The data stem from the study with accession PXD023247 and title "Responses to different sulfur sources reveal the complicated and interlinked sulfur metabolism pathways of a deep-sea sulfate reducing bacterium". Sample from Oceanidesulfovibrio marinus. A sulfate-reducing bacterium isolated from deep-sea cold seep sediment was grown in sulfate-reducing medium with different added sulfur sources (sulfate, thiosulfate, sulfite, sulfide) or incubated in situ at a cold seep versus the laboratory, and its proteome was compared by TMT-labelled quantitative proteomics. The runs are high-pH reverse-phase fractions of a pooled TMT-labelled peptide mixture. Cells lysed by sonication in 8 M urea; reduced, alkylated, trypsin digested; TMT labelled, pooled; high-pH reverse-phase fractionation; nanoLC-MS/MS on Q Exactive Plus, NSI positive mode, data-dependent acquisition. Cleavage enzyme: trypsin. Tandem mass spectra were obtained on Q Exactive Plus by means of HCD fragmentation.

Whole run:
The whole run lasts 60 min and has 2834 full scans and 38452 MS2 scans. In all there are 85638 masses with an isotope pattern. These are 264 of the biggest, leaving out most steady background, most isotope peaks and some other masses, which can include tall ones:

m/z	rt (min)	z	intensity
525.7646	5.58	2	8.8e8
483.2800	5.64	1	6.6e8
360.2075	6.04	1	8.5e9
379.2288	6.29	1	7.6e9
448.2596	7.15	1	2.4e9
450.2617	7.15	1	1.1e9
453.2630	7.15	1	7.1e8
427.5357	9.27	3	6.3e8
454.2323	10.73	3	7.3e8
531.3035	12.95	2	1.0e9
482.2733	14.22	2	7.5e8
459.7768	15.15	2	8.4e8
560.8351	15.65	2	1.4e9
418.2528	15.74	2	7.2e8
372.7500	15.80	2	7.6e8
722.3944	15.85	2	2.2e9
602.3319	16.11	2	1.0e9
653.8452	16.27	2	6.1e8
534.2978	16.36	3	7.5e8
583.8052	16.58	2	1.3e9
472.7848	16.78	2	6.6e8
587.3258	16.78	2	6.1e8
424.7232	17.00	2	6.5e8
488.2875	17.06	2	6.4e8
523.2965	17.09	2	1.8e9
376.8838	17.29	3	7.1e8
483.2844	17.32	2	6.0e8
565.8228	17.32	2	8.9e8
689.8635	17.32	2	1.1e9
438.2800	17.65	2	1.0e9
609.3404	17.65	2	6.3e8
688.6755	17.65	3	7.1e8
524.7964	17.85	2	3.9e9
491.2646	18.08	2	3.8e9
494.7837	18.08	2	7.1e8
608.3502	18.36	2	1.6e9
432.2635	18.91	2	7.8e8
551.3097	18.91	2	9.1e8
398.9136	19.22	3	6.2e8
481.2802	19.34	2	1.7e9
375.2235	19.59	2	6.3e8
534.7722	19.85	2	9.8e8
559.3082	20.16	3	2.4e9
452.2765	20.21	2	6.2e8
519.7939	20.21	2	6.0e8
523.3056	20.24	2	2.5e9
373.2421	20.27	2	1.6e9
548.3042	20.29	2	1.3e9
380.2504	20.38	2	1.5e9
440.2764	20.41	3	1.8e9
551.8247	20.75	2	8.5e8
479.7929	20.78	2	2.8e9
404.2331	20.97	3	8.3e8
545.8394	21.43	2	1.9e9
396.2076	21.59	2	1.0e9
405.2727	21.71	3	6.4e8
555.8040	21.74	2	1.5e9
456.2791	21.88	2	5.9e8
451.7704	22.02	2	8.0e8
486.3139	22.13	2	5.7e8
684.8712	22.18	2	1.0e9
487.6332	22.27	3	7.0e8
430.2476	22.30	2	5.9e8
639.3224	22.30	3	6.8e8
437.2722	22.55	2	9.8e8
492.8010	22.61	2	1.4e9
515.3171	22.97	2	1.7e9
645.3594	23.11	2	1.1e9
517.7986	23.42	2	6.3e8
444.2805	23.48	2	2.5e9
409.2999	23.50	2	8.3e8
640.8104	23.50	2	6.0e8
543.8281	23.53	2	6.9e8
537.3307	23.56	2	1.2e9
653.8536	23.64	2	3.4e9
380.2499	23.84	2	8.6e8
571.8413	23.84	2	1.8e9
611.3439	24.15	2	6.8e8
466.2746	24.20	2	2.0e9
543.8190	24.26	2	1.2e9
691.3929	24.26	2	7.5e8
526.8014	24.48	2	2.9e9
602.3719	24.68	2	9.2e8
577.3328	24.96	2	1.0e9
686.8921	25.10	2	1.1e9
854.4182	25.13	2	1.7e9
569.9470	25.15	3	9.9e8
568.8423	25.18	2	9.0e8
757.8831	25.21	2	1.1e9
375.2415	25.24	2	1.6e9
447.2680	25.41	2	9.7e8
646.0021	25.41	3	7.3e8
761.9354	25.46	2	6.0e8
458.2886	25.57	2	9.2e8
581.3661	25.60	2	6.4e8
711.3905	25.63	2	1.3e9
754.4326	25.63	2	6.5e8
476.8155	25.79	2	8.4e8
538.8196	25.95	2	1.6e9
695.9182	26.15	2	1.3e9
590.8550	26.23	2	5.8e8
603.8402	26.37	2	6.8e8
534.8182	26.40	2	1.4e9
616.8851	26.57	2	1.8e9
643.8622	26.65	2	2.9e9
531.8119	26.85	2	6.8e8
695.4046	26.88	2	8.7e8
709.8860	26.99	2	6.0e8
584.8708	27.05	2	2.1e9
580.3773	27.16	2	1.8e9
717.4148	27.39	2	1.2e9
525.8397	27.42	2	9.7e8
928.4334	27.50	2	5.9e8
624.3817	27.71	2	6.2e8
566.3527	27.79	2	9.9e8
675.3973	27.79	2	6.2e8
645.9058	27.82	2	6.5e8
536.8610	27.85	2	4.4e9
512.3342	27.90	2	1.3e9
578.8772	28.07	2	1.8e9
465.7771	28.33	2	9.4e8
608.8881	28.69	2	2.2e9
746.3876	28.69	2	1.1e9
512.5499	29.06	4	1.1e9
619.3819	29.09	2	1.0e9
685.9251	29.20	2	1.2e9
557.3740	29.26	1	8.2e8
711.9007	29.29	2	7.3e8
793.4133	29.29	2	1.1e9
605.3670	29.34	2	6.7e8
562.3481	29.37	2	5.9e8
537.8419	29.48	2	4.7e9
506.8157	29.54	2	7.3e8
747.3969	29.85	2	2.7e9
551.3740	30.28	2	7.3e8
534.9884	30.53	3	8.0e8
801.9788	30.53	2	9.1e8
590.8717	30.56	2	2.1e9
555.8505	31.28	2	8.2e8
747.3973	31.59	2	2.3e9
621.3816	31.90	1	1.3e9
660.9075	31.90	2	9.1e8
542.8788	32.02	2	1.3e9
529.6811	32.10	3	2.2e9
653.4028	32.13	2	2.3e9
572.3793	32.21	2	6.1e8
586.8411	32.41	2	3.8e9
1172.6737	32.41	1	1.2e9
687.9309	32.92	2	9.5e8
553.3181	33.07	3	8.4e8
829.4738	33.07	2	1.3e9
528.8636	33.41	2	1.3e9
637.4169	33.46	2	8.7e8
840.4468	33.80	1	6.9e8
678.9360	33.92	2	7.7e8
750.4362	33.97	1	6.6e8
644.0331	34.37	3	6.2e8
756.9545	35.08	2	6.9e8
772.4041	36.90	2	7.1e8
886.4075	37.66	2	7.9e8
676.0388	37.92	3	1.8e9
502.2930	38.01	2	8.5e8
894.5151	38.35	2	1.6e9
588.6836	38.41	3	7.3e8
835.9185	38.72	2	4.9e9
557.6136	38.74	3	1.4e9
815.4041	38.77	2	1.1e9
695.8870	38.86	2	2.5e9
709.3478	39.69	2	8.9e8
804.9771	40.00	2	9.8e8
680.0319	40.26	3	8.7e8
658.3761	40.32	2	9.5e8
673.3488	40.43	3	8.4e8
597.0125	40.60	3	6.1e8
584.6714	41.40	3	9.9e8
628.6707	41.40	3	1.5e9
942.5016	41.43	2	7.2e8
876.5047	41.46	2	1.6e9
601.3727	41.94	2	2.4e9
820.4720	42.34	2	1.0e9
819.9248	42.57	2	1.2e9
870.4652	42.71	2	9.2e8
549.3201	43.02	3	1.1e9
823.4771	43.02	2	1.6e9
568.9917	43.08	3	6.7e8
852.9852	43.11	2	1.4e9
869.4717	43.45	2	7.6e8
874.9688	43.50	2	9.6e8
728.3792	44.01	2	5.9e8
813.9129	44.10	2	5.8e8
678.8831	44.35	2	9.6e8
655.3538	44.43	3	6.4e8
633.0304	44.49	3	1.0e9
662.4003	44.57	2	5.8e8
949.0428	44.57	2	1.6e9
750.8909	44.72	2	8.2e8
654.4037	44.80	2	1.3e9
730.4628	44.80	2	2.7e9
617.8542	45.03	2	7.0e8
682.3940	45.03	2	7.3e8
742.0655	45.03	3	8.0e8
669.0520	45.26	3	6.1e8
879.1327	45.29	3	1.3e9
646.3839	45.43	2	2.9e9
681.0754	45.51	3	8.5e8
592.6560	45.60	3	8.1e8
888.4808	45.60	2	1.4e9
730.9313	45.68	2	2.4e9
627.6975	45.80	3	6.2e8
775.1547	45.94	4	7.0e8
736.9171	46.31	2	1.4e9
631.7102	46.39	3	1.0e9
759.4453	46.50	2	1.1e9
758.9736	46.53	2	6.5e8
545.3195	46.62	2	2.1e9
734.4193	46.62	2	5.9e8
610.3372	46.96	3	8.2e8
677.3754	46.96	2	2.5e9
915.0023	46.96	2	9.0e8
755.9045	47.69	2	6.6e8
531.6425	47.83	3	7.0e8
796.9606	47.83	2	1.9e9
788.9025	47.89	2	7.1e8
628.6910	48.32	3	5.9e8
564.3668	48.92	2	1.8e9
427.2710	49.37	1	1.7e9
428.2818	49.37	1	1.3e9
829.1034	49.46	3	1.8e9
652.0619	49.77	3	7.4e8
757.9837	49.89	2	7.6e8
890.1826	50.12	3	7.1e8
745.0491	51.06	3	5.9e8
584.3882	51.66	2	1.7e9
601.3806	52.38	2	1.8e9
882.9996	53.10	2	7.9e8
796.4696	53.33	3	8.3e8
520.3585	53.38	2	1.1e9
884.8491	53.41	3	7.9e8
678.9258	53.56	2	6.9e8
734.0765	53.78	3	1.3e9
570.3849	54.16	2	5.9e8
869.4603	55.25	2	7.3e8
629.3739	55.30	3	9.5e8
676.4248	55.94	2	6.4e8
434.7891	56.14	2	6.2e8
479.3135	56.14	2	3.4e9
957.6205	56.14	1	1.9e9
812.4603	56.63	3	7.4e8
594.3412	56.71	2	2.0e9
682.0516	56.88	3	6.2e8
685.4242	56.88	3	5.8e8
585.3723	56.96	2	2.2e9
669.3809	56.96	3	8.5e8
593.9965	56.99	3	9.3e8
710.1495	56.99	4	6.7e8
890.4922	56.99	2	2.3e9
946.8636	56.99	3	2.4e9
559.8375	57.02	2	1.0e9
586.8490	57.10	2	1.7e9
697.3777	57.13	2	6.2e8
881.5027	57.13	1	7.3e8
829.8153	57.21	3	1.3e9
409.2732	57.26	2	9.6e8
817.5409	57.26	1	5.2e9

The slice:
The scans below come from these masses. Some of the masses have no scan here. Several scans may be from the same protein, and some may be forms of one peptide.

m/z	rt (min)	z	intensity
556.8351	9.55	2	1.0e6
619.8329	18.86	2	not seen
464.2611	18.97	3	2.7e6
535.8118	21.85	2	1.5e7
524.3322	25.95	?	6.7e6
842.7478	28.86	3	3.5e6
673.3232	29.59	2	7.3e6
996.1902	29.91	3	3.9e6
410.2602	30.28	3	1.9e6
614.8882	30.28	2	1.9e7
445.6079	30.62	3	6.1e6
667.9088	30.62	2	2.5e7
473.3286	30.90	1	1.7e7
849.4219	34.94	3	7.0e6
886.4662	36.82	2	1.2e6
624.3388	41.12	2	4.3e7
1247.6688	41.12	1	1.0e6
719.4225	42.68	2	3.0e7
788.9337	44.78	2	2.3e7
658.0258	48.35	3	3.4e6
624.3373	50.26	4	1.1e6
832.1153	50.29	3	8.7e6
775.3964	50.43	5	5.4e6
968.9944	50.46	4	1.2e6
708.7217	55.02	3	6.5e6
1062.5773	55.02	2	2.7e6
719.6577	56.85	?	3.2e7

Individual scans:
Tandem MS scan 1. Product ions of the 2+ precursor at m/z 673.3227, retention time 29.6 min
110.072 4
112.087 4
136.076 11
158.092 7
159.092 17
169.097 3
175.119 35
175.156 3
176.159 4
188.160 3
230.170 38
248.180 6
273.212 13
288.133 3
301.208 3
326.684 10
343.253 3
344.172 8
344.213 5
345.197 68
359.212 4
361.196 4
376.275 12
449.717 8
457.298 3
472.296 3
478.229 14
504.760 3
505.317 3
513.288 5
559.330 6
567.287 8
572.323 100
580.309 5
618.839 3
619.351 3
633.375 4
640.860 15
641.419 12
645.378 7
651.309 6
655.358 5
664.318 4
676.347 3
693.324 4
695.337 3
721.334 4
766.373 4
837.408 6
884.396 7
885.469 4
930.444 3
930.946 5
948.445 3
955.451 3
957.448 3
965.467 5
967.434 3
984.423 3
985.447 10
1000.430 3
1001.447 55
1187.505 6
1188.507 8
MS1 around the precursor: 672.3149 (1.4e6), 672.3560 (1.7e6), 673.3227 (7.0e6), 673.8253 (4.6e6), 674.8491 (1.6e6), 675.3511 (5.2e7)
Ions assigned: -
Call: none found
A peptide near this m/z would explain some peaks: [TMT6plex]-LHGDMDGVQAADEIYR [z=3] - 175.119 y1 | 580.309 y4 | 695.337 y5 | 766.373 y6 | 837.408 y7 | 955.451 b7 | 965.467 y8

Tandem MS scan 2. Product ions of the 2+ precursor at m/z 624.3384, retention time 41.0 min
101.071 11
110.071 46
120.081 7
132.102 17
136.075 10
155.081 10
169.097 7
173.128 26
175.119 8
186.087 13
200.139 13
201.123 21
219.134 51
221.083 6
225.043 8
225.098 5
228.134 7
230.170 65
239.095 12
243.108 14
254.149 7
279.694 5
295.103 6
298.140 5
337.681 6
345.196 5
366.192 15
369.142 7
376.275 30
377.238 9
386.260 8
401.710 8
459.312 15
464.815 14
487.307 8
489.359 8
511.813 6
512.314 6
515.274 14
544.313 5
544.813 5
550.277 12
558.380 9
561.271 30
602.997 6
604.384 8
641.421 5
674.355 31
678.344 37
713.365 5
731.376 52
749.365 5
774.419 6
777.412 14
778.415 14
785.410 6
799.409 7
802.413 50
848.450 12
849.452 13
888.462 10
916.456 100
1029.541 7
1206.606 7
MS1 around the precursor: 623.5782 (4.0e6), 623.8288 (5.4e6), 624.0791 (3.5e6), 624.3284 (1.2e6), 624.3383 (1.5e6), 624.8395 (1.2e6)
Ions assigned: 132.102 y1 | 219.134 y2 | 345.196 b1 | 561.271 b3 | 674.355 b4 | 731.376 b5 | 802.413 b6 | 916.456 b7 | 1029.541 b8 | 201.123 y2-H2O | 713.365 b5-H2O | 774.419 a6 | 888.462 a7 | 243.108 int. GAN | 230.170 tag ion
Call: [TMT6plex]-DSELGANISI
Match confidence: confident, 99%
Protein: Hydro-lyase (E8L03_06735, A0ABX6NFU8)

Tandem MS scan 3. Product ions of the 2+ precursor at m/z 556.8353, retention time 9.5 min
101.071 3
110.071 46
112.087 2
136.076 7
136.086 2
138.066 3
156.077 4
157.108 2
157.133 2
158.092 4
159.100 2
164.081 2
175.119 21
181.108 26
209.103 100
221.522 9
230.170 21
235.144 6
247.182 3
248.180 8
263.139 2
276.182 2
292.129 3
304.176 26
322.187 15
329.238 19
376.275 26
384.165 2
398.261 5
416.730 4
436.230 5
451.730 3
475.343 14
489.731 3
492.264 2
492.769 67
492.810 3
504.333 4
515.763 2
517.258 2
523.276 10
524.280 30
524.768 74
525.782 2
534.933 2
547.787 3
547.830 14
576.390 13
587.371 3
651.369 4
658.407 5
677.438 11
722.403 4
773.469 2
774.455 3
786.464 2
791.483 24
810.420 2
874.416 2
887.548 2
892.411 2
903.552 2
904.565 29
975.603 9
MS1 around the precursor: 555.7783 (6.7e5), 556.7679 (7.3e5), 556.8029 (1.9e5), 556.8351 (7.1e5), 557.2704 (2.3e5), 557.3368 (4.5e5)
Ions assigned: 376.275 y1 | 475.343 y2 | 576.390 y3 | 677.438 y4 | 791.483 y5 | 904.565 y6 | 975.603 y7 | 209.103 b2 | 322.187 b3 | 436.230 b4 | 773.469 y5-H2O | 774.455 y5-NH3 | 304.176 b3-H2O | 181.108 a2 | 547.830 p-H2O²⁺ | 110.071 H immonium | 230.170 tag ion
Call: HAINTTVK[TMT6plex]
Match confidence: confident, 99%
Protein: Uncharacterized protein (DQK91_19990, A0A6P1ZCT1)

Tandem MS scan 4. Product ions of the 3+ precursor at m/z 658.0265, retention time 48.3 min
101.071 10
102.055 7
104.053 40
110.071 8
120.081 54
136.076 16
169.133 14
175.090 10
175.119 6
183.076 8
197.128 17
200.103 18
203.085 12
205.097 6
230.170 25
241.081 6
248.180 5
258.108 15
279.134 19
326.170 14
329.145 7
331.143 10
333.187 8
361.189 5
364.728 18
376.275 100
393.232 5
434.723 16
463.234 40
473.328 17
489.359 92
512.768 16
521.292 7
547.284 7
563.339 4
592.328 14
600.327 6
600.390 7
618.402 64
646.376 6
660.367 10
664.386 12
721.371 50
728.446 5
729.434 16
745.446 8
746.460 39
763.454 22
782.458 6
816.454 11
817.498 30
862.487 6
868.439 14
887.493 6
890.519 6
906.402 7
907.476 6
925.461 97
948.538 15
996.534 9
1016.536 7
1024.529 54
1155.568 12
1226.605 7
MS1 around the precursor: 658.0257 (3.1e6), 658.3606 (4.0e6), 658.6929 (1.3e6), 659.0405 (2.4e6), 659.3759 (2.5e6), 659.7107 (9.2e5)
Ions assigned: 376.275 y1 | 489.359 y2 | 618.402 y3 | 746.460 y4 | 817.498 y5 | 948.538 y6 | 393.232 b1 | 521.292 b3 | 592.328 b4 | 721.371 b5 | 868.439 b6 | 925.461 b7 | 1024.529 b8 | 1155.568 b9 | 1226.605 b10 | 600.390 y3-H2O | 728.446 y4-H2O | 729.434 y4-NH3 | 364.728 y4-H2O²⁺ | 996.534 a8 | 175.090 int. MA-CO | 200.103 int. AQ | 203.085 int. MA | 205.097 int. FG | 258.108 int. QE | 329.145 int. AQE | 331.143 int. MAQ | 101.071 Q immonium | 102.055 E immonium | 104.053 M immonium | 120.081 F immonium | 136.076 Y immonium | 230.170 tag ion
Call: [TMT6plex]-YGAAEFGVMAQELK[TMT6plex]
Match confidence: confident, 99%
Protein: Phenylacetate--CoA ligase family protein (E8L03_13055, A0ABX6NGW4)

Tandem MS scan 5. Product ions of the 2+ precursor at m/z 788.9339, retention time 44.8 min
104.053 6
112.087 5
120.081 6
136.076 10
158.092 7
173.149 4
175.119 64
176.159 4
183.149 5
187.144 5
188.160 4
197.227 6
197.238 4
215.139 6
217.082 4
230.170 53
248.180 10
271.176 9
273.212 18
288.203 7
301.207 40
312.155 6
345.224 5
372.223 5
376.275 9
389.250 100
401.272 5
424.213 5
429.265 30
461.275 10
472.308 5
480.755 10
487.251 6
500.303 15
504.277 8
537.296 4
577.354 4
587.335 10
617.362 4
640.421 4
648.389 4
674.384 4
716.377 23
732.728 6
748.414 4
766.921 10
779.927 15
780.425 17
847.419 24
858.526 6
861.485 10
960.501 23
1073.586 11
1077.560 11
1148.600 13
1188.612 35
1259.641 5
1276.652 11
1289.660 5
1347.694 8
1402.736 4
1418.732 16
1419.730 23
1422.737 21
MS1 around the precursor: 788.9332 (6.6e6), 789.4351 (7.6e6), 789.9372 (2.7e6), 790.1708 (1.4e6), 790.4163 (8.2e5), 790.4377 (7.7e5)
Ions assigned: 175.119 y1 | 288.203 y2 | 389.250 y3 | 504.277 y4 | 617.362 y5 | 861.485 y7 | 1077.560 y9 | 1148.600 y10 | 1276.652 y11 | 301.207 b1 | 429.265 b2 | 500.303 b3 | 587.335 b4 | 716.377 b5 | 847.419 b6 | 960.501 b7 | 1073.586 b8 | 1188.612 b9 | 1289.660 b10 | 1402.736 b11 | 158.092 y1-NH3 | 271.176 y2-NH3 | 372.223 y3-NH3 | 487.251 y4-NH3 | 273.212 a1 | 401.272 a2 | 472.308 a3 | 779.927 p-H2O²⁺ | 780.425 p-NH3²⁺ | 187.144 int. TL-CO | 215.139 int. TL | 217.082 int. SE | 104.053 M immonium | 112.087 R-NH3 immonium | 230.170 tag ion
Call: [TMT6plex]-AQASEMLLDTLR
Match confidence: confident, 99%
Protein: Phenylacetate--CoA ligase family protein (E8L03_13055, A0ABX6NGW4)

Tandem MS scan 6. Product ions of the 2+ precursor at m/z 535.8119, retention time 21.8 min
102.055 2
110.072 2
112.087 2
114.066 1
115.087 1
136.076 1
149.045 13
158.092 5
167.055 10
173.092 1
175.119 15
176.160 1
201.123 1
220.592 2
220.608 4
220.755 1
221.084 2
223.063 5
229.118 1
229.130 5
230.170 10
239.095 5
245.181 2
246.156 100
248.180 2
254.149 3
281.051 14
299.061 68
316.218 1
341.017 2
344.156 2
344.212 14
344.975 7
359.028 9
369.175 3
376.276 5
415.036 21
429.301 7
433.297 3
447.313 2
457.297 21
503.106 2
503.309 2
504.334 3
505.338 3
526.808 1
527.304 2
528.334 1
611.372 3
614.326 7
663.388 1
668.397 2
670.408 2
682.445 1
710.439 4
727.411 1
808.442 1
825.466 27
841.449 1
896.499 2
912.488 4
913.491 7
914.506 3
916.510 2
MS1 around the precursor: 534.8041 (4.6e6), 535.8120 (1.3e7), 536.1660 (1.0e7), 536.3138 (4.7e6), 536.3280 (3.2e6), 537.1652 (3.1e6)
Ions assigned: 175.119 y1 | 246.156 y2 | 614.326 y6 | 727.411 y7 | 344.212 b1 | 457.297 b2 | 611.372 b4 | 710.439 b5 | 825.466 b6 | 896.499 b7 | 158.092 y1-NH3 | 229.130 y2-NH3 | 344.156 y3-NH3 | 808.442 b6-NH3 | 316.218 a1 | 429.301 a2 | 682.445 a5 | 526.808 p-H2O²⁺ | 254.149 int. PGV | 369.175 int. PGVD | 112.087 R-NH3 immonium | 230.170 tag ion
Call: [TMT6plex]-NLPGVDAR
Match confidence: confident, 99%
Protein: Uncharacterized protein (E8L03_16735, A0ABX6NIK7)

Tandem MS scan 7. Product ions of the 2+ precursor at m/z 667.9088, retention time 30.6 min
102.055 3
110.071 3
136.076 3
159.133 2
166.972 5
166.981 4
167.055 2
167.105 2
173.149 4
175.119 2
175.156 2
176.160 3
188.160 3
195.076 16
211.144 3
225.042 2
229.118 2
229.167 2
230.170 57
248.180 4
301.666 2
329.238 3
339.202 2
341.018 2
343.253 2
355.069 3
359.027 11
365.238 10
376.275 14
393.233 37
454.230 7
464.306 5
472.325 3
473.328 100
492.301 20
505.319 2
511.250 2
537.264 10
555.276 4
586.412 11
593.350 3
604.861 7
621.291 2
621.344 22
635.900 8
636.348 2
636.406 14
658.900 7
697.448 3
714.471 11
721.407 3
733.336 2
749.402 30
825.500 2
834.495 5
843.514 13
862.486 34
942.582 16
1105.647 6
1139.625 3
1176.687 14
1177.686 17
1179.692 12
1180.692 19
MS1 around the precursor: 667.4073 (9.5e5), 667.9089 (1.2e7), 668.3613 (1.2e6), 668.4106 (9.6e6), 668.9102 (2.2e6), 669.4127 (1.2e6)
Ions assigned: 376.275 y1 | 473.328 y2 | 586.412 y3 | 714.471 y4 | 843.514 y5 | 942.582 y6 | 393.233 b1 | 492.301 b2 | 621.344 b3 | 749.402 b4 | 862.486 b5 | 697.448 y4-NH3 | 825.500 y5-H2O | 365.238 a1 | 464.306 a2 | 593.350 a3 | 721.407 a4 | 834.495 a5 | 658.900 p-H2O²⁺ | 211.144 int. LP | 229.118 int. VE | 339.202 int. QLP | 102.055 E immonium | 136.076 Y immonium | 230.170 tag ion
Call: [TMT6plex]-YVEQLPK[TMT6plex]
Match confidence: confident, 99%
Protein: Phenylacetate--CoA ligase family protein (E8L03_13055, A0ABX6NGW4)

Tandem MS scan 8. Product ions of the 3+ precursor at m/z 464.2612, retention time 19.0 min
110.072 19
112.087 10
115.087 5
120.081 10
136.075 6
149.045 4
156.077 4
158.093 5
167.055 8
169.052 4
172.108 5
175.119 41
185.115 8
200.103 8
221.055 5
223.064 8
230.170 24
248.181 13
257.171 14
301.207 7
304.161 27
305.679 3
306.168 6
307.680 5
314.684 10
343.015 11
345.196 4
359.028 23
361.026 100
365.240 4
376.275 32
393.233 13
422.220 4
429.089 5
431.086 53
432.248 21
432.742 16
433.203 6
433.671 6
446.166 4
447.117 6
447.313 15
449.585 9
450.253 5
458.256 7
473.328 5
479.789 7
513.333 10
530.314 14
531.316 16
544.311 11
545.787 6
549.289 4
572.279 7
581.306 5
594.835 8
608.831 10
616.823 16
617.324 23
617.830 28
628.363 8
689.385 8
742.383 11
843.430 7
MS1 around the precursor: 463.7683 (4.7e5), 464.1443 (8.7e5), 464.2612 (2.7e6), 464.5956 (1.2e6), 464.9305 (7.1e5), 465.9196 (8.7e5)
Ions assigned: 175.119 y1 | 304.161 y2 | 433.203 y3 | 545.787 y9²⁺ | 301.207 b1 | 432.248 b2 | 531.316 b3 | 689.385 b5 | 479.789 b7²⁺ | 544.311 b8²⁺ | 608.831 b9²⁺ | 158.093 y1-NH3 | 572.279 y4-NH3 | 742.383 y6-NH3 | 843.430 y7-NH3 | 422.220 y7-NH3²⁺ | 458.256 p-H2O³⁺ | 112.087 R-NH3 immonium | 230.170 tag ion
Call: [TMT6plex]-AMVTGLREER
Match confidence: confident, 99%
Protein: Probable membrane transporter protein (DQK91_15415, A0A6P1ZDS7)

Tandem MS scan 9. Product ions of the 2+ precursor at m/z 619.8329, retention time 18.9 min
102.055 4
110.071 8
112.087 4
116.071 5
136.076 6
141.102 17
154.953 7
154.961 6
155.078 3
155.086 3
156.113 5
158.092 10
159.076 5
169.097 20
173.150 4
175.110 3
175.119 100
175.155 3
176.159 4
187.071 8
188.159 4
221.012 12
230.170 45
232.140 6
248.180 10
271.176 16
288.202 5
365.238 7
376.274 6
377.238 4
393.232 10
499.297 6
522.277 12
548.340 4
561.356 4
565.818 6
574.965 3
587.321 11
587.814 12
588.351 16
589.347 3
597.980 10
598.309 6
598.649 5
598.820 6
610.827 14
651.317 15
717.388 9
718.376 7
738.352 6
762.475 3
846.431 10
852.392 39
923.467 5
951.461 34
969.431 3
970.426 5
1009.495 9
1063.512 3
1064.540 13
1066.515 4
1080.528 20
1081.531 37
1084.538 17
Ions assigned: 175.119 y1 | 288.202 y2 | 588.351 y5 | 717.388 y6 | 846.431 y7 | 393.232 b1 | 522.277 b2 | 651.317 b3 | 738.352 b4 | 852.392 b5 | 951.461 b6 | 1064.540 b7 | 158.092 y1-NH3 | 271.176 y2-NH3 | 365.238 a1 | 923.467 a6 | 610.827 p-H2O²⁺ | 102.055 E immonium | 112.087 R-NH3 immonium | 136.076 Y immonium | 230.170 tag ion
Call: [TMT6plex]-YEESNVIR
Match confidence: confident, 99%
Protein: Uncharacterized protein (E8L03_20215, A0ABX6NLU4)

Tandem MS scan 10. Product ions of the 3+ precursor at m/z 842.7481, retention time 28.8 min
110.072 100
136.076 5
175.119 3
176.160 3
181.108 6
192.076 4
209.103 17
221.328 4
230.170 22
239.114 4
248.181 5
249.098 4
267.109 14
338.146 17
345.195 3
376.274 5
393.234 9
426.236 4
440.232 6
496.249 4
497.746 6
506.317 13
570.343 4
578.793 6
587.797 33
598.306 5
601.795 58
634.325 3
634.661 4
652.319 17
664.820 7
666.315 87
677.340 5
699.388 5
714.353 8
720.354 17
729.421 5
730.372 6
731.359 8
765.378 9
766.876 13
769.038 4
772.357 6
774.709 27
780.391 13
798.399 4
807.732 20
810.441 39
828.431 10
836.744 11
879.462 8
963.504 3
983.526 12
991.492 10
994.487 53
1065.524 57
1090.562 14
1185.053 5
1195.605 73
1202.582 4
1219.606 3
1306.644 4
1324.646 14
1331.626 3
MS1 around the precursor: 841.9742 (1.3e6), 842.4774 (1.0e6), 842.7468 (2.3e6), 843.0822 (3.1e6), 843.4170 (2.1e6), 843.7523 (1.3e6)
Ions assigned: 983.526 y6 | 1195.605 y8 | 598.306 y8²⁺ | 1324.646 y9 | 731.359 y10²⁺ | 766.876 y11²⁺ | 393.234 b1 | 506.317 b2 | 780.391 b4 | 879.462 b5 | 994.487 b6 | 1065.524 b7 | 1202.582 b8 | 601.795 b8²⁺ | 1331.626 b9 | 666.315 b9²⁺ | 772.357 b11²⁺ | 1306.644 y9-H2O | 836.744 p-H2O³⁺ | 181.108 int. AH-CO | 209.103 int. AH | 239.114 int. HE-CO | 249.098 int. HE-H2O | 267.109 int. HE | 338.146 int. AHE | 570.343 int. PDK[TMT6plex] | 699.388 int. EPDK[TMT6plex] | 828.431 int. PDK[TMT6plex]EE | 991.492 int. PDK[TMT6plex]EEY | 110.072 H immonium | 136.076 Y immonium | 230.170 tag ion
Call: [TMT6plex]-YIC[Carbamidomethyl]NVDAHEPDK[TMT6plex]EEYVS
Match confidence: confident, 99%
Protein: Phenylacetate--CoA ligase family protein (E8L03_13055, A0ABX6NGW4)

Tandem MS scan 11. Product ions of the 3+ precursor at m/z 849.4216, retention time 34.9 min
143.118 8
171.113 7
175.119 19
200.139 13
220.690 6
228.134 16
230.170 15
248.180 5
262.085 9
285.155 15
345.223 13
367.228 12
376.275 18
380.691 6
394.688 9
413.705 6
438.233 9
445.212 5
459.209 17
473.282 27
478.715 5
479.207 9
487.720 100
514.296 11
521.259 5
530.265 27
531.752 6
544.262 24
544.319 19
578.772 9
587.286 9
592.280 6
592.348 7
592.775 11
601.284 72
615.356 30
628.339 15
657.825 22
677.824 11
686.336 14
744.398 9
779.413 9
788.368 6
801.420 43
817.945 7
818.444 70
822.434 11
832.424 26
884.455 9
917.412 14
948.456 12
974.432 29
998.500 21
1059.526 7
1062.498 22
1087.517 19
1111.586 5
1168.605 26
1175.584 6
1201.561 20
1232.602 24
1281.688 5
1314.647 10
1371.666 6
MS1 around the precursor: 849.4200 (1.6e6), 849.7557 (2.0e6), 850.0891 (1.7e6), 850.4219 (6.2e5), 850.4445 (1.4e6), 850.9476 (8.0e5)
Ions assigned: 175.119 y1 | 345.223 y3 | 473.282 y5 | 544.319 y6 | 615.356 y7 | 744.398 y8 | 801.420 y9 | 948.456 y10 | 1062.498 y11 | 531.752 y11²⁺ | 1175.584 y12 | 1232.602 y13 | 367.228 b1 | 514.296 b2 | 628.339 b3 | 788.368 b4 | 394.688 b4²⁺ | 917.412 b5 | 459.209 b5²⁺ | 974.432 b6 | 487.720 b6²⁺ | 1087.517 b7 | 544.262 b7²⁺ | 1201.561 b8 | 601.284 b8²⁺ | 1314.647 b9 | 657.825 b9²⁺ | 1371.666 b10 | 686.336 b10²⁺ | 884.455 y10-CH4SO | 998.500 y11-CH4SO | 1111.586 y12-CH4SO | 1168.605 y13-CH4SO | 1281.688 y14-CH4SO | 478.715 b6-H2O²⁺ | 479.207 b6-NH3²⁺ | 592.280 b8-H2O²⁺ | 592.775 b8-NH3²⁺ | 677.824 b10-NH3²⁺ | 1059.526 a7 | 143.118 int. GI-CO | 171.113 int. GI | 200.139 int. IN-CO | 228.134 int. IN | 262.085 int. NM[Oxidation] | 285.155 int. GIN | 230.170 tag ion
Call: [TMT6plex]-HFNC[Carbamidomethyl]EGINIGLNM[Oxidation]GEAAGAGIR
Match confidence: confident, 99%
Protein: HIT domain-containing protein (DQK91_06270, A0A6P1ZLS6)

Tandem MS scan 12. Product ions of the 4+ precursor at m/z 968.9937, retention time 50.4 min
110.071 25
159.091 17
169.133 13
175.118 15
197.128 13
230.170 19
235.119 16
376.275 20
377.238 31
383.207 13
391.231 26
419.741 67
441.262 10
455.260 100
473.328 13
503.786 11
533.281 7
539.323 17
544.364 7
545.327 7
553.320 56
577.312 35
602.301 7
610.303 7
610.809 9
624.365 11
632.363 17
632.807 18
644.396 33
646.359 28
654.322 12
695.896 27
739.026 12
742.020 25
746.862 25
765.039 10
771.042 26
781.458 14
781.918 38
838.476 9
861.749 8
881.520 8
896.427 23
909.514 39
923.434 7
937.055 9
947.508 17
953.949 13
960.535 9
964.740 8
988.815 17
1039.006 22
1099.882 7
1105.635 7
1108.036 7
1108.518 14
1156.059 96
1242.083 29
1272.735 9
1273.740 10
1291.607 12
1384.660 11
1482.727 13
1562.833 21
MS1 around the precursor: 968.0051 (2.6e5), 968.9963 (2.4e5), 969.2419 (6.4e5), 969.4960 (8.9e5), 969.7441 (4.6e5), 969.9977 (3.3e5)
Ions assigned: 175.118 y1 | 577.312 y5 | 896.427 y8 | 632.807 y11²⁺ | 746.862 y13²⁺ | 953.949 y17²⁺ | 1039.006 y19²⁺ | 1156.059 y21²⁺ | 771.042 y21³⁺ | 1242.083 y23²⁺ | 1291.607 y24²⁺ | 1384.660 y25²⁺ | 923.434 y25³⁺ | 1482.727 y27²⁺ | 988.815 y27³⁺ | 377.238 b1 | 545.327 b3 | 644.396 b4 | 781.458 b5 | 391.231 b5²⁺ | 838.476 b6 | 419.741 b6²⁺ | 909.514 b7 | 455.260 b7²⁺ | 503.786 b8²⁺ | 1105.635 b9 | 553.320 b9²⁺ | 646.359 b10²⁺ | 695.896 b11²⁺ | 1562.833 b13 | 781.918 b13²⁺ | 881.520 a7 | 964.740 p-NH3⁴⁺ | 169.133 int. PV-CO | 197.128 int. PV | 235.119 int. PH | 383.207 int. PVW | 533.281 int. PAVHGA | 654.322 int. PVWVGD | 110.071 H immonium | 159.091 W immonium | 230.170 tag ion
Call: [TMT6plex]-FPAVHGAPVWVGDPHGLGIEDLDRPDFGDAVTMR
Match confidence: confident, 99%
Protein: Hydro-lyase (E8L03_06735, A0ABX6NFU8)

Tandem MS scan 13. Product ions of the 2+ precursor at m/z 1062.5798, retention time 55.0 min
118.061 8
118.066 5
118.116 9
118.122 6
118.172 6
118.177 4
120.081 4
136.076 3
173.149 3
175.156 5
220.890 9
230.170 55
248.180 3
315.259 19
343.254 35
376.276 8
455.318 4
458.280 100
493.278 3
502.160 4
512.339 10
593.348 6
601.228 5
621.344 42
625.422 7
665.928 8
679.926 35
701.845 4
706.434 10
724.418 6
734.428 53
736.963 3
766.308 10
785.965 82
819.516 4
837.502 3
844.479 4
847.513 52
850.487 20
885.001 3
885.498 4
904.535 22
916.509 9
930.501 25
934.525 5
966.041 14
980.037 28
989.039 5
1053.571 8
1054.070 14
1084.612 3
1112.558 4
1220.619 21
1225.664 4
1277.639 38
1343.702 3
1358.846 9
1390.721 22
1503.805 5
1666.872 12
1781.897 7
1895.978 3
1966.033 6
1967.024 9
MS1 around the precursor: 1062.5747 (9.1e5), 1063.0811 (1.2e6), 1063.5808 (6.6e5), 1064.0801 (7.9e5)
Ions assigned: 766.308 y6 | 1220.619 y8 | 1277.639 y9 | 1390.721 y10 | 1503.805 y11 | 1666.872 y12 | 1781.897 y13 | 343.254 b1 | 458.280 b2 | 621.344 b3 | 734.428 b4 | 847.513 b5 | 904.535 b6 | 1358.846 b8 | 679.926 b8²⁺ | 785.965 b10²⁺ | 850.487 b11²⁺ | 930.501 b12²⁺ | 980.037 b13²⁺ | 315.259 a1 | 593.348 a3 | 706.434 a4 | 819.516 a5 | 1053.571 p-H2O²⁺ | 1054.070 p-NH3²⁺ | 455.318 int. PK[TMT6plex] | 502.160 int. PDEC[Carbamidomethyl] | 512.339 int. GPK[TMT6plex] | 601.228 int. PDEC[Carbamidomethyl]V | 625.422 int. LGPK[TMT6plex] | 120.081 F immonium | 136.076 Y immonium | 230.170 tag ion
Call: [TMT6plex]-IDYILGPK[TMT6plex]PDEC[Carbamidomethyl]VF
Match confidence: confident, 99%
Protein: HIT domain-containing protein (DQK91_06270, A0A6P1ZLS6)

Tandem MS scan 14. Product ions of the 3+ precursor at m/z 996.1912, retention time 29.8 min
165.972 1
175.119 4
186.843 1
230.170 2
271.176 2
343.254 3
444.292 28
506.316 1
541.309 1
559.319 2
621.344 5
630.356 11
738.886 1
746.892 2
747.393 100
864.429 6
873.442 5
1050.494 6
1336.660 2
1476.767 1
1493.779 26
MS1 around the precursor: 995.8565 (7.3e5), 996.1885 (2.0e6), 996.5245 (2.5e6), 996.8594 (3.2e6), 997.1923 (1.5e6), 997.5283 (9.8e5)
Ions assigned: -
Call: none found

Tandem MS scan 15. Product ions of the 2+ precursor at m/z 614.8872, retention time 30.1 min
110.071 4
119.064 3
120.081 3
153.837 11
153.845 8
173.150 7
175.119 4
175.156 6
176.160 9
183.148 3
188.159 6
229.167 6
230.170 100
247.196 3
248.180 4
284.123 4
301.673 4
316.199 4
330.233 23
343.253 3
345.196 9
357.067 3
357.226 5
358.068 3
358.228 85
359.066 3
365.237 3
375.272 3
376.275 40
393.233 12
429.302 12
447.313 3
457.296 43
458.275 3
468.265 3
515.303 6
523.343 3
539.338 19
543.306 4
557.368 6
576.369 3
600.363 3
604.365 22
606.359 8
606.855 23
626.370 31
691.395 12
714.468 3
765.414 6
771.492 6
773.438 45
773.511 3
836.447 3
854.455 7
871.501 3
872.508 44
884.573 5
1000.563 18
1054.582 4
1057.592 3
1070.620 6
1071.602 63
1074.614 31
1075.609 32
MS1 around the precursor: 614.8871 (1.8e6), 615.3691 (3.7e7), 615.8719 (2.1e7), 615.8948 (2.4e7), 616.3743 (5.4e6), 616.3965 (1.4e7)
Ions assigned: 376.275 y1 | 714.468 y4 | 771.492 y5 | 884.573 y6 | 345.196 b1 | 458.275 b2 | 515.303 b3 | 230.170 tag ion
Call: [TMT6plex]-DLGPQLK[TMT6plex]
Match confidence: probable, 90%
Protein: histidine kinase (E8L03_09110, A0ABX6NH97)

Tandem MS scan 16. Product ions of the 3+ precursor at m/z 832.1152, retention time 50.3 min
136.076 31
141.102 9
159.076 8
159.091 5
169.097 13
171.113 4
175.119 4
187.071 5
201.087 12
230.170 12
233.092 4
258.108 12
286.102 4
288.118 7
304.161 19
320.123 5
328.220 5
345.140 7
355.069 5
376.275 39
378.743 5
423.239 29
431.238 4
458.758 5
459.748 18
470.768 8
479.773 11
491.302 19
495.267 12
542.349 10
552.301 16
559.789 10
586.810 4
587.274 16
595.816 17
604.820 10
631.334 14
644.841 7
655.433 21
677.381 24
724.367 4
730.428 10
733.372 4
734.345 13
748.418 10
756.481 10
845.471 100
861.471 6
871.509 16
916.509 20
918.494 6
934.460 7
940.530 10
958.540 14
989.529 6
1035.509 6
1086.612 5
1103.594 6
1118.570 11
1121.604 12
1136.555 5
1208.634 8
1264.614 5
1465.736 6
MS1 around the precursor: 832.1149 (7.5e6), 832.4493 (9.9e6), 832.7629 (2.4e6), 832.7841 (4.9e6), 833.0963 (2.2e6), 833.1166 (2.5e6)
Ions assigned: 376.275 y1 | 491.302 y2 | 677.381 y3 | 748.418 y4 | 845.471 y5 | 423.239 y5²⁺ | 916.509 y6 | 458.758 y6²⁺ | 1086.612 y8 | 542.349 b3 | 655.433 b4 | 756.481 b5 | 871.509 b6 | 958.540 b7 | 1121.604 b8 | 1208.634 b9 | 1465.736 b12 | 940.530 b7-H2O | 1103.594 b8-H2O | 141.102 int. AP-CO | 159.076 int. SA | 169.097 int. AP | 171.113 int. GL | 187.071 int. EG | 201.087 int. AE | 258.108 int. AEG | 288.118 int. SAE | 345.140 int. SAEG | 136.076 Y immonium | 159.091 W immonium | 230.170 tag ion
Call: [TMT6plex]-VNVLTDSYSAEGLAPAWDK[TMT6plex]
Match confidence: confident, 99%
Protein: Phenylacetate--CoA ligase family protein (E8L03_13055, A0ABX6NGW4)
Probably co-isolated: [TMT6plex]-ATITNMGAELGATTSLFPADER [z=3] - 175.119 y1 | 304.161 y2 | 587.274 y5 | 730.428 b5 | 734.345 y6 | 861.471 b6 | 918.494 b7 | 934.460 y8 | 989.529 b8 | 1035.509 y9 | 1118.570 b9 | 1136.555 y10 | 1264.614 y12

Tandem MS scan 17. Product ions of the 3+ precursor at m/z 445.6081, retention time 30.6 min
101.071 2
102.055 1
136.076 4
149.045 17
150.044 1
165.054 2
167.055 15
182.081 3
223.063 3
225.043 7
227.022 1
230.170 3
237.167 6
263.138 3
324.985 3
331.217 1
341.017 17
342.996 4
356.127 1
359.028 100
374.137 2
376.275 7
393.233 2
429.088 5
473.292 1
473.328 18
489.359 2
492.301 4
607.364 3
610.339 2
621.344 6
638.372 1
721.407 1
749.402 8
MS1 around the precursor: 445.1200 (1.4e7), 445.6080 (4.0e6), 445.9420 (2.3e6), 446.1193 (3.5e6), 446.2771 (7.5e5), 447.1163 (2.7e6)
The same neutral mass as scan 7, at another charge and at about the same time. Recurring here: that scan's b1, b2, b3, b4, y1 and y2.
Ions assigned: 376.275 y1 | 473.328 y2 | 237.167 y2²⁺ | 393.233 b1 | 492.301 b2 | 621.344 b3 | 749.402 b4 | 721.407 a4 | 101.071 Q immonium | 102.055 E immonium | 136.076 Y immonium | 230.170 tag ion
Call: [TMT6plex]-YVEQLPK[TMT6plex]
Match confidence: confident, 99%
Protein: Phenylacetate--CoA ligase family protein (E8L03_13055, A0ABX6NGW4)

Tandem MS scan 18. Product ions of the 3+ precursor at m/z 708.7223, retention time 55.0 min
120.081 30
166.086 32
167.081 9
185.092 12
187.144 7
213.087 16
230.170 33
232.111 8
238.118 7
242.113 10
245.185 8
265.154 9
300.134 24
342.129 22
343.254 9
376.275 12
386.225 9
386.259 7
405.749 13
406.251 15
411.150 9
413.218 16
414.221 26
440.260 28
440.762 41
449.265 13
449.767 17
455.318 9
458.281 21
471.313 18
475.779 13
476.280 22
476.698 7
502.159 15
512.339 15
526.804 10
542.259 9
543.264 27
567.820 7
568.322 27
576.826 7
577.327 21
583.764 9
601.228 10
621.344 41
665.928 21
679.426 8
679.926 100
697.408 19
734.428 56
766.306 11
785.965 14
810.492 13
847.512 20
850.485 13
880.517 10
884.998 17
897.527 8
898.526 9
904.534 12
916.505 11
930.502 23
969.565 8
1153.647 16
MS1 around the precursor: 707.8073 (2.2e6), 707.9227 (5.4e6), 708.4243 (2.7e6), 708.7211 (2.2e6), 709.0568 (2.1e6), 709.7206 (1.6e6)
The same neutral mass as scan 13, at another charge and at about the same time. Recurring here: scan 13's b4, b5, b6, b8²⁺, b10²⁺, b11²⁺, b12²⁺ and y6.
Ions assigned: 166.086 y1 | 265.154 y2 | 766.306 y6 | 343.254 b1 | 458.281 b2 | 621.344 b3 | 734.428 b4 | 847.512 b5 | 904.534 b6 | 679.926 b8²⁺ | 785.965 b10²⁺ | 850.485 b11²⁺ | 930.502 b12²⁺ | 342.129 int. PDE | 502.159 int. PDEC[Carbamidomethyl] | 512.339 int. GPK[TMT6plex] | 601.228 int. PDEC[Carbamidomethyl]V | 120.081 F immonium | 230.170 tag ion
Call: [TMT6plex]-IDYILGPK[TMT6plex]PDEC[Carbamidomethyl]VF
Match confidence: confident, 99%
Protein: HIT domain-containing protein (DQK91_06270, A0A6P1ZLS6)

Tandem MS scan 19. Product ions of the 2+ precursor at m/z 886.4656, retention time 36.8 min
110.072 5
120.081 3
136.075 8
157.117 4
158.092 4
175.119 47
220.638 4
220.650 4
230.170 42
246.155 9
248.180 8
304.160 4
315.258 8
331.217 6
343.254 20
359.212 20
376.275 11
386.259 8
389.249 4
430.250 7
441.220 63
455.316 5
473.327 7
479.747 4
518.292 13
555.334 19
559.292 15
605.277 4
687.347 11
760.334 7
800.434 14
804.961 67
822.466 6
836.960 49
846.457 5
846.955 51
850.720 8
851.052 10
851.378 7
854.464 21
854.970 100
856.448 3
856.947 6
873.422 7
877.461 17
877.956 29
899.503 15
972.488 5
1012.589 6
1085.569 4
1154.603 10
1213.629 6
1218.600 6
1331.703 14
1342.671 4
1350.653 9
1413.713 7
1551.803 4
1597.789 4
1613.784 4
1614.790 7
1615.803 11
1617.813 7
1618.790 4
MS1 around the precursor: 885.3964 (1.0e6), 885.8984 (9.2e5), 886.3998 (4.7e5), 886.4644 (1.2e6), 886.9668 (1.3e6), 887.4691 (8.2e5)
Ions assigned: 175.119 y1 | 304.160 y2 | 441.220 y3 | 760.334 y6 | 873.422 y7 | 972.488 y8 | 1085.569 y9 | 1213.629 y10 | 1342.671 y11 | 1413.713 y12 | 359.212 b1 | 430.250 b2 | 559.292 b3 | 687.347 b4 | 800.434 b5 | 899.503 b6 | 1012.589 b7 | 1331.703 b10 | 1597.789 b12 | 158.092 y1-NH3 | 331.217 a1 | 877.461 p-H2O²⁺ | 877.956 p-NH3²⁺ | 110.072 H immonium | 120.081 F immonium | 230.170 tag ion
Call: [TMT6plex]-EAEQLVLGFDHER
Match confidence: confident, 99%
Protein: HDOD domain-containing protein (DQK91_12925, A0A6P1ZIU6)

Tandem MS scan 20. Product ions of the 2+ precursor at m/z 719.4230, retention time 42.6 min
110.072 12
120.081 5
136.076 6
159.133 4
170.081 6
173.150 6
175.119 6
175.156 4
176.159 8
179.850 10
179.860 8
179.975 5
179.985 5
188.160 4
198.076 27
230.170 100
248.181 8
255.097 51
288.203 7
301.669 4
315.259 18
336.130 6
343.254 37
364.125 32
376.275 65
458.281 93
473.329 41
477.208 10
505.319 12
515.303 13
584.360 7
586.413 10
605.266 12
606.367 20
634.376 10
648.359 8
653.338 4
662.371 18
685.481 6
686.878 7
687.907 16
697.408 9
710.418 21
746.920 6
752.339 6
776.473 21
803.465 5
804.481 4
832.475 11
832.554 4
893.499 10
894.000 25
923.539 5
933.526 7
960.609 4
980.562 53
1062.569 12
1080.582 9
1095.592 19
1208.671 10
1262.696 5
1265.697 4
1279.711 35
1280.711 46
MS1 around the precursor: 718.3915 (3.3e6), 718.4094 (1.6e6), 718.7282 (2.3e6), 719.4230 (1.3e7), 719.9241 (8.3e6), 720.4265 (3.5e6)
Ions assigned: 376.275 y1 | 505.319 y2 | 606.367 y3 | 776.473 y5 | 923.539 y6 | 980.562 y7 | 1095.592 y8 | 343.254 b1 | 458.281 b2 | 515.303 b3 | 662.371 b4 | 832.475 b6 | 933.526 b7 | 1062.569 b8 | 315.259 a1 | 634.376 a4 | 804.481 a6 | 710.418 p-H2O²⁺ | 120.081 F immonium | 230.170 tag ion
Call: [TMT6plex]-LDGFGLTEK[TMT6plex]
Match confidence: confident, 99%
Protein: histidine kinase (E8L03_09110, A0ABX6NH97)

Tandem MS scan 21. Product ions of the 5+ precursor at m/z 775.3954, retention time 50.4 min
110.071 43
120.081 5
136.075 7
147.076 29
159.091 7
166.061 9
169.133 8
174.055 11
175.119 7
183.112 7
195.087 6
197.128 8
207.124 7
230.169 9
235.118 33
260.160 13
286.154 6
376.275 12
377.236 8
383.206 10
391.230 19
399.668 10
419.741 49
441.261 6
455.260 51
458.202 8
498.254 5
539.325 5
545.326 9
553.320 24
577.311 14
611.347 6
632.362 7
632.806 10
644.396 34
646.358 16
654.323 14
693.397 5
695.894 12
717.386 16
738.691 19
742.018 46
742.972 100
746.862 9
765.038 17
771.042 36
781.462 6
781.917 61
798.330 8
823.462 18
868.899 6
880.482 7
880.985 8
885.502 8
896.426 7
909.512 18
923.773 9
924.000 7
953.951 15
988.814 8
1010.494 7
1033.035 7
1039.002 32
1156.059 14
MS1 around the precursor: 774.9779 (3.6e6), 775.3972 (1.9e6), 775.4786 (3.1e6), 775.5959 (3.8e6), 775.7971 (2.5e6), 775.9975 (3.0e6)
The same neutral mass as scan 12, at another charge and at about the same time. Recurring here: that scan's y8, y11²⁺, y13²⁺, y17²⁺, y19²⁺, y21²⁺, y21³⁺ and y27³⁺.
Ions assigned: 175.119 y1 | 577.311 y5 | 896.426 y8 | 632.806 y11²⁺ | 746.862 y13²⁺ | 868.899 y15²⁺ | 953.951 y17²⁺ | 1010.494 y18²⁺ | 1039.002 y19²⁺ | 738.691 y20³⁺ | 1156.059 y21²⁺ | 771.042 y21³⁺ | 988.814 y27³⁺ | 377.236 b1 | 545.326 b3 | 644.396 b4 | 391.230 b5²⁺ | 419.741 b6²⁺ | 909.512 b7 | 455.260 b7²⁺ | 553.320 b9²⁺ | 646.358 b10²⁺ | 695.894 b11²⁺ | 781.917 b13²⁺ | 169.133 int. PV-CO | 195.087 int. HG | 197.128 int. PV | 207.124 int. PH-CO | 235.118 int. PH | 286.154 int. VW | 383.206 int. PVW | 458.202 int. WVGD | 654.323 int. PVWVGD | 110.071 H immonium | 120.081 F immonium | 159.091 W immonium | 230.169 tag ion
Call: [TMT6plex]-FPAVHGAPVWVGDPHGLGIEDLDRPDFGDAVTMR
Match confidence: confident, 99%
Protein: Hydro-lyase (E8L03_06735, A0ABX6NFU8)

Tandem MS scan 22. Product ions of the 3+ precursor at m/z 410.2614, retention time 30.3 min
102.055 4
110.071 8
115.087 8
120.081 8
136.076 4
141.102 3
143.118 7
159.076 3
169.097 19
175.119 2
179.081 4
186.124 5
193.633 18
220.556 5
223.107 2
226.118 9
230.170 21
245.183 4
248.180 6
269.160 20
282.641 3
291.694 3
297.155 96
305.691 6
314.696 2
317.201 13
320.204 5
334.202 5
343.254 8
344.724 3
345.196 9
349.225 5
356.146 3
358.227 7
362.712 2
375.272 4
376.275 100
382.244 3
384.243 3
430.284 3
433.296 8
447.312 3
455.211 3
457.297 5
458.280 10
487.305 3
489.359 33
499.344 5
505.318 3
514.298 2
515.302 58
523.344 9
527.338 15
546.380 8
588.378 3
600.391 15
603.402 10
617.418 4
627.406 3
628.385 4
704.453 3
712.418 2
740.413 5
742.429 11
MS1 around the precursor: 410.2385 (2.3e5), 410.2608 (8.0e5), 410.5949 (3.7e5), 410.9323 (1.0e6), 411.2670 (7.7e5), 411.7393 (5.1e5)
Same neutral mass as scan 15, at another charge and at about the same time. Shared peaks include scan 15's b1, b2, b3 and y1.
Ions assigned: 376.275 y1 | 489.359 y2 | 245.183 y2²⁺ | 617.418 y3 | 345.196 b1 | 458.280 b2 | 515.302 b3 | 740.413 b5 | 600.391 y3-NH3 | 349.225 y4-NH3²⁺ | 317.201 a1 | 430.284 a2 | 487.305 a3 | 712.418 a5 | 230.170 tag ion
Call: [TMT6plex]-DLGPQLK[TMT6plex]
Match confidence: confident, 99%
Protein: histidine kinase (E8L03_09110, A0ABX6NH97)
Probably co-isolated: [TMT6plex]-SPLTGGIK[TMT6plex] [z=3] - 527.338 b3 | 546.380 y3 | 603.402 y4 | 628.385 b4 | 704.453 y5 | 742.429 b6

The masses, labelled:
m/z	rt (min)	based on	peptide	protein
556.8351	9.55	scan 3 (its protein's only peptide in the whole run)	HAINTTVK[TMT6plex]	Uncharacterized protein (A0A6P1ZCT1) (rests on one peptide)
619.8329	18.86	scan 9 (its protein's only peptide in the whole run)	[TMT6plex]-YEESNVIR	Uncharacterized protein (A0ABX6NLU4) (rests on one peptide)
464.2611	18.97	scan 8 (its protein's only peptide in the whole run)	[TMT6plex]-AMVTGLREER	Probable membrane transporter protein (A0A6P1ZDS7) (rests on one peptide)
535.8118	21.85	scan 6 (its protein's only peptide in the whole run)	[TMT6plex]-NLPGVDAR	Uncharacterized protein (A0ABX6NIK7) (rests on one peptide)
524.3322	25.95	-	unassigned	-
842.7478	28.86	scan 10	[TMT6plex]-YIC[Carbamidomethyl]NVDAHEPDK[TMT6plex]EEYVS	Phenylacetate--CoA ligase family protein (A0ABX6NGW4)
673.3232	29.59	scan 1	unassigned	-
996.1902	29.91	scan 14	unassigned	-
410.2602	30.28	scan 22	[TMT6plex]-DLGPQLK[TMT6plex]	histidine kinase (A0ABX6NH97)
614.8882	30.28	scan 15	[TMT6plex]-DLGPQLK[TMT6plex]	histidine kinase (A0ABX6NH97)
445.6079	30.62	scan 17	[TMT6plex]-YVEQLPK[TMT6plex]	Phenylacetate--CoA ligase family protein (A0ABX6NGW4)
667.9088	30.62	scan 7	[TMT6plex]-YVEQLPK[TMT6plex]	Phenylacetate--CoA ligase family protein (A0ABX6NGW4)
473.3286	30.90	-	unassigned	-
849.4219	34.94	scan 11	[TMT6plex]-HFNC[Carbamidomethyl]EGINIGLNM[Oxidation]GEAAGAGIR	HIT domain-containing protein (A0A6P1ZLS6)
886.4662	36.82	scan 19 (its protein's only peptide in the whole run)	[TMT6plex]-EAEQLVLGFDHER	HDOD domain-containing protein (A0A6P1ZIU6) (rests on one peptide)
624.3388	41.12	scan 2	[TMT6plex]-DSELGANISI	Hydro-lyase (A0ABX6NFU8)
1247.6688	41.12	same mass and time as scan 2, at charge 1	[TMT6plex]-DSELGANISI	Hydro-lyase (A0ABX6NFU8)
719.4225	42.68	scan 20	[TMT6plex]-LDGFGLTEK[TMT6plex]	histidine kinase (A0ABX6NH97)
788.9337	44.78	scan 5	[TMT6plex]-AQASEMLLDTLR	Phenylacetate--CoA ligase family protein (A0ABX6NGW4)
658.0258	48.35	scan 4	[TMT6plex]-YGAAEFGVMAQELK[TMT6plex]	Phenylacetate--CoA ligase family protein (A0ABX6NGW4)
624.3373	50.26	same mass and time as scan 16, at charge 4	[TMT6plex]-VNVLTDSYSAEGLAPAWDK[TMT6plex]	Phenylacetate--CoA ligase family protein (A0ABX6NGW4)
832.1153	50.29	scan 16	[TMT6plex]-VNVLTDSYSAEGLAPAWDK[TMT6plex]	Phenylacetate--CoA ligase family protein (A0ABX6NGW4)
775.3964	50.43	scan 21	[TMT6plex]-FPAVHGAPVWVGDPHGLGIEDLDRPDFGDAVTMR	Hydro-lyase (A0ABX6NFU8)
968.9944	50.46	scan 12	[TMT6plex]-FPAVHGAPVWVGDPHGLGIEDLDRPDFGDAVTMR	Hydro-lyase (A0ABX6NFU8)
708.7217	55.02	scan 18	[TMT6plex]-IDYILGPK[TMT6plex]PDEC[Carbamidomethyl]VF	HIT domain-containing protein (A0A6P1ZLS6)
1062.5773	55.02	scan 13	[TMT6plex]-IDYILGPK[TMT6plex]PDEC[Carbamidomethyl]VF	HIT domain-containing protein (A0A6P1ZLS6)
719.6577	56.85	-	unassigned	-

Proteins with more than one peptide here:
- Scans 2, 12 and 21: 2 peptides of Hydro-lyase (E8L03_06735, A0ABX6NFU8). These scans cover residues 179-212 and 253-262 of its 262 residues.
- Scans 4, 5, 7, 10, 16 and 17: 5 peptides of Phenylacetate--CoA ligase family protein (E8L03_13055, A0ABX6NGW4). These scans cover residues 34-45, 176-194, 216-222, 258-271 and 424-440 of its 440 residues.
- Scans 11, 13 and 18: 2 peptides of HIT domain-containing protein (DQK91_06270, A0A6P1ZLS6). These scans cover residues 10-23 and 94-115 of its 163 residues.
- Scans 15, 20 and 22: 2 peptides of histidine kinase (E8L03_09110, A0ABX6NH97). These scans cover residues 657-663 and 769-777 of its 831 residues.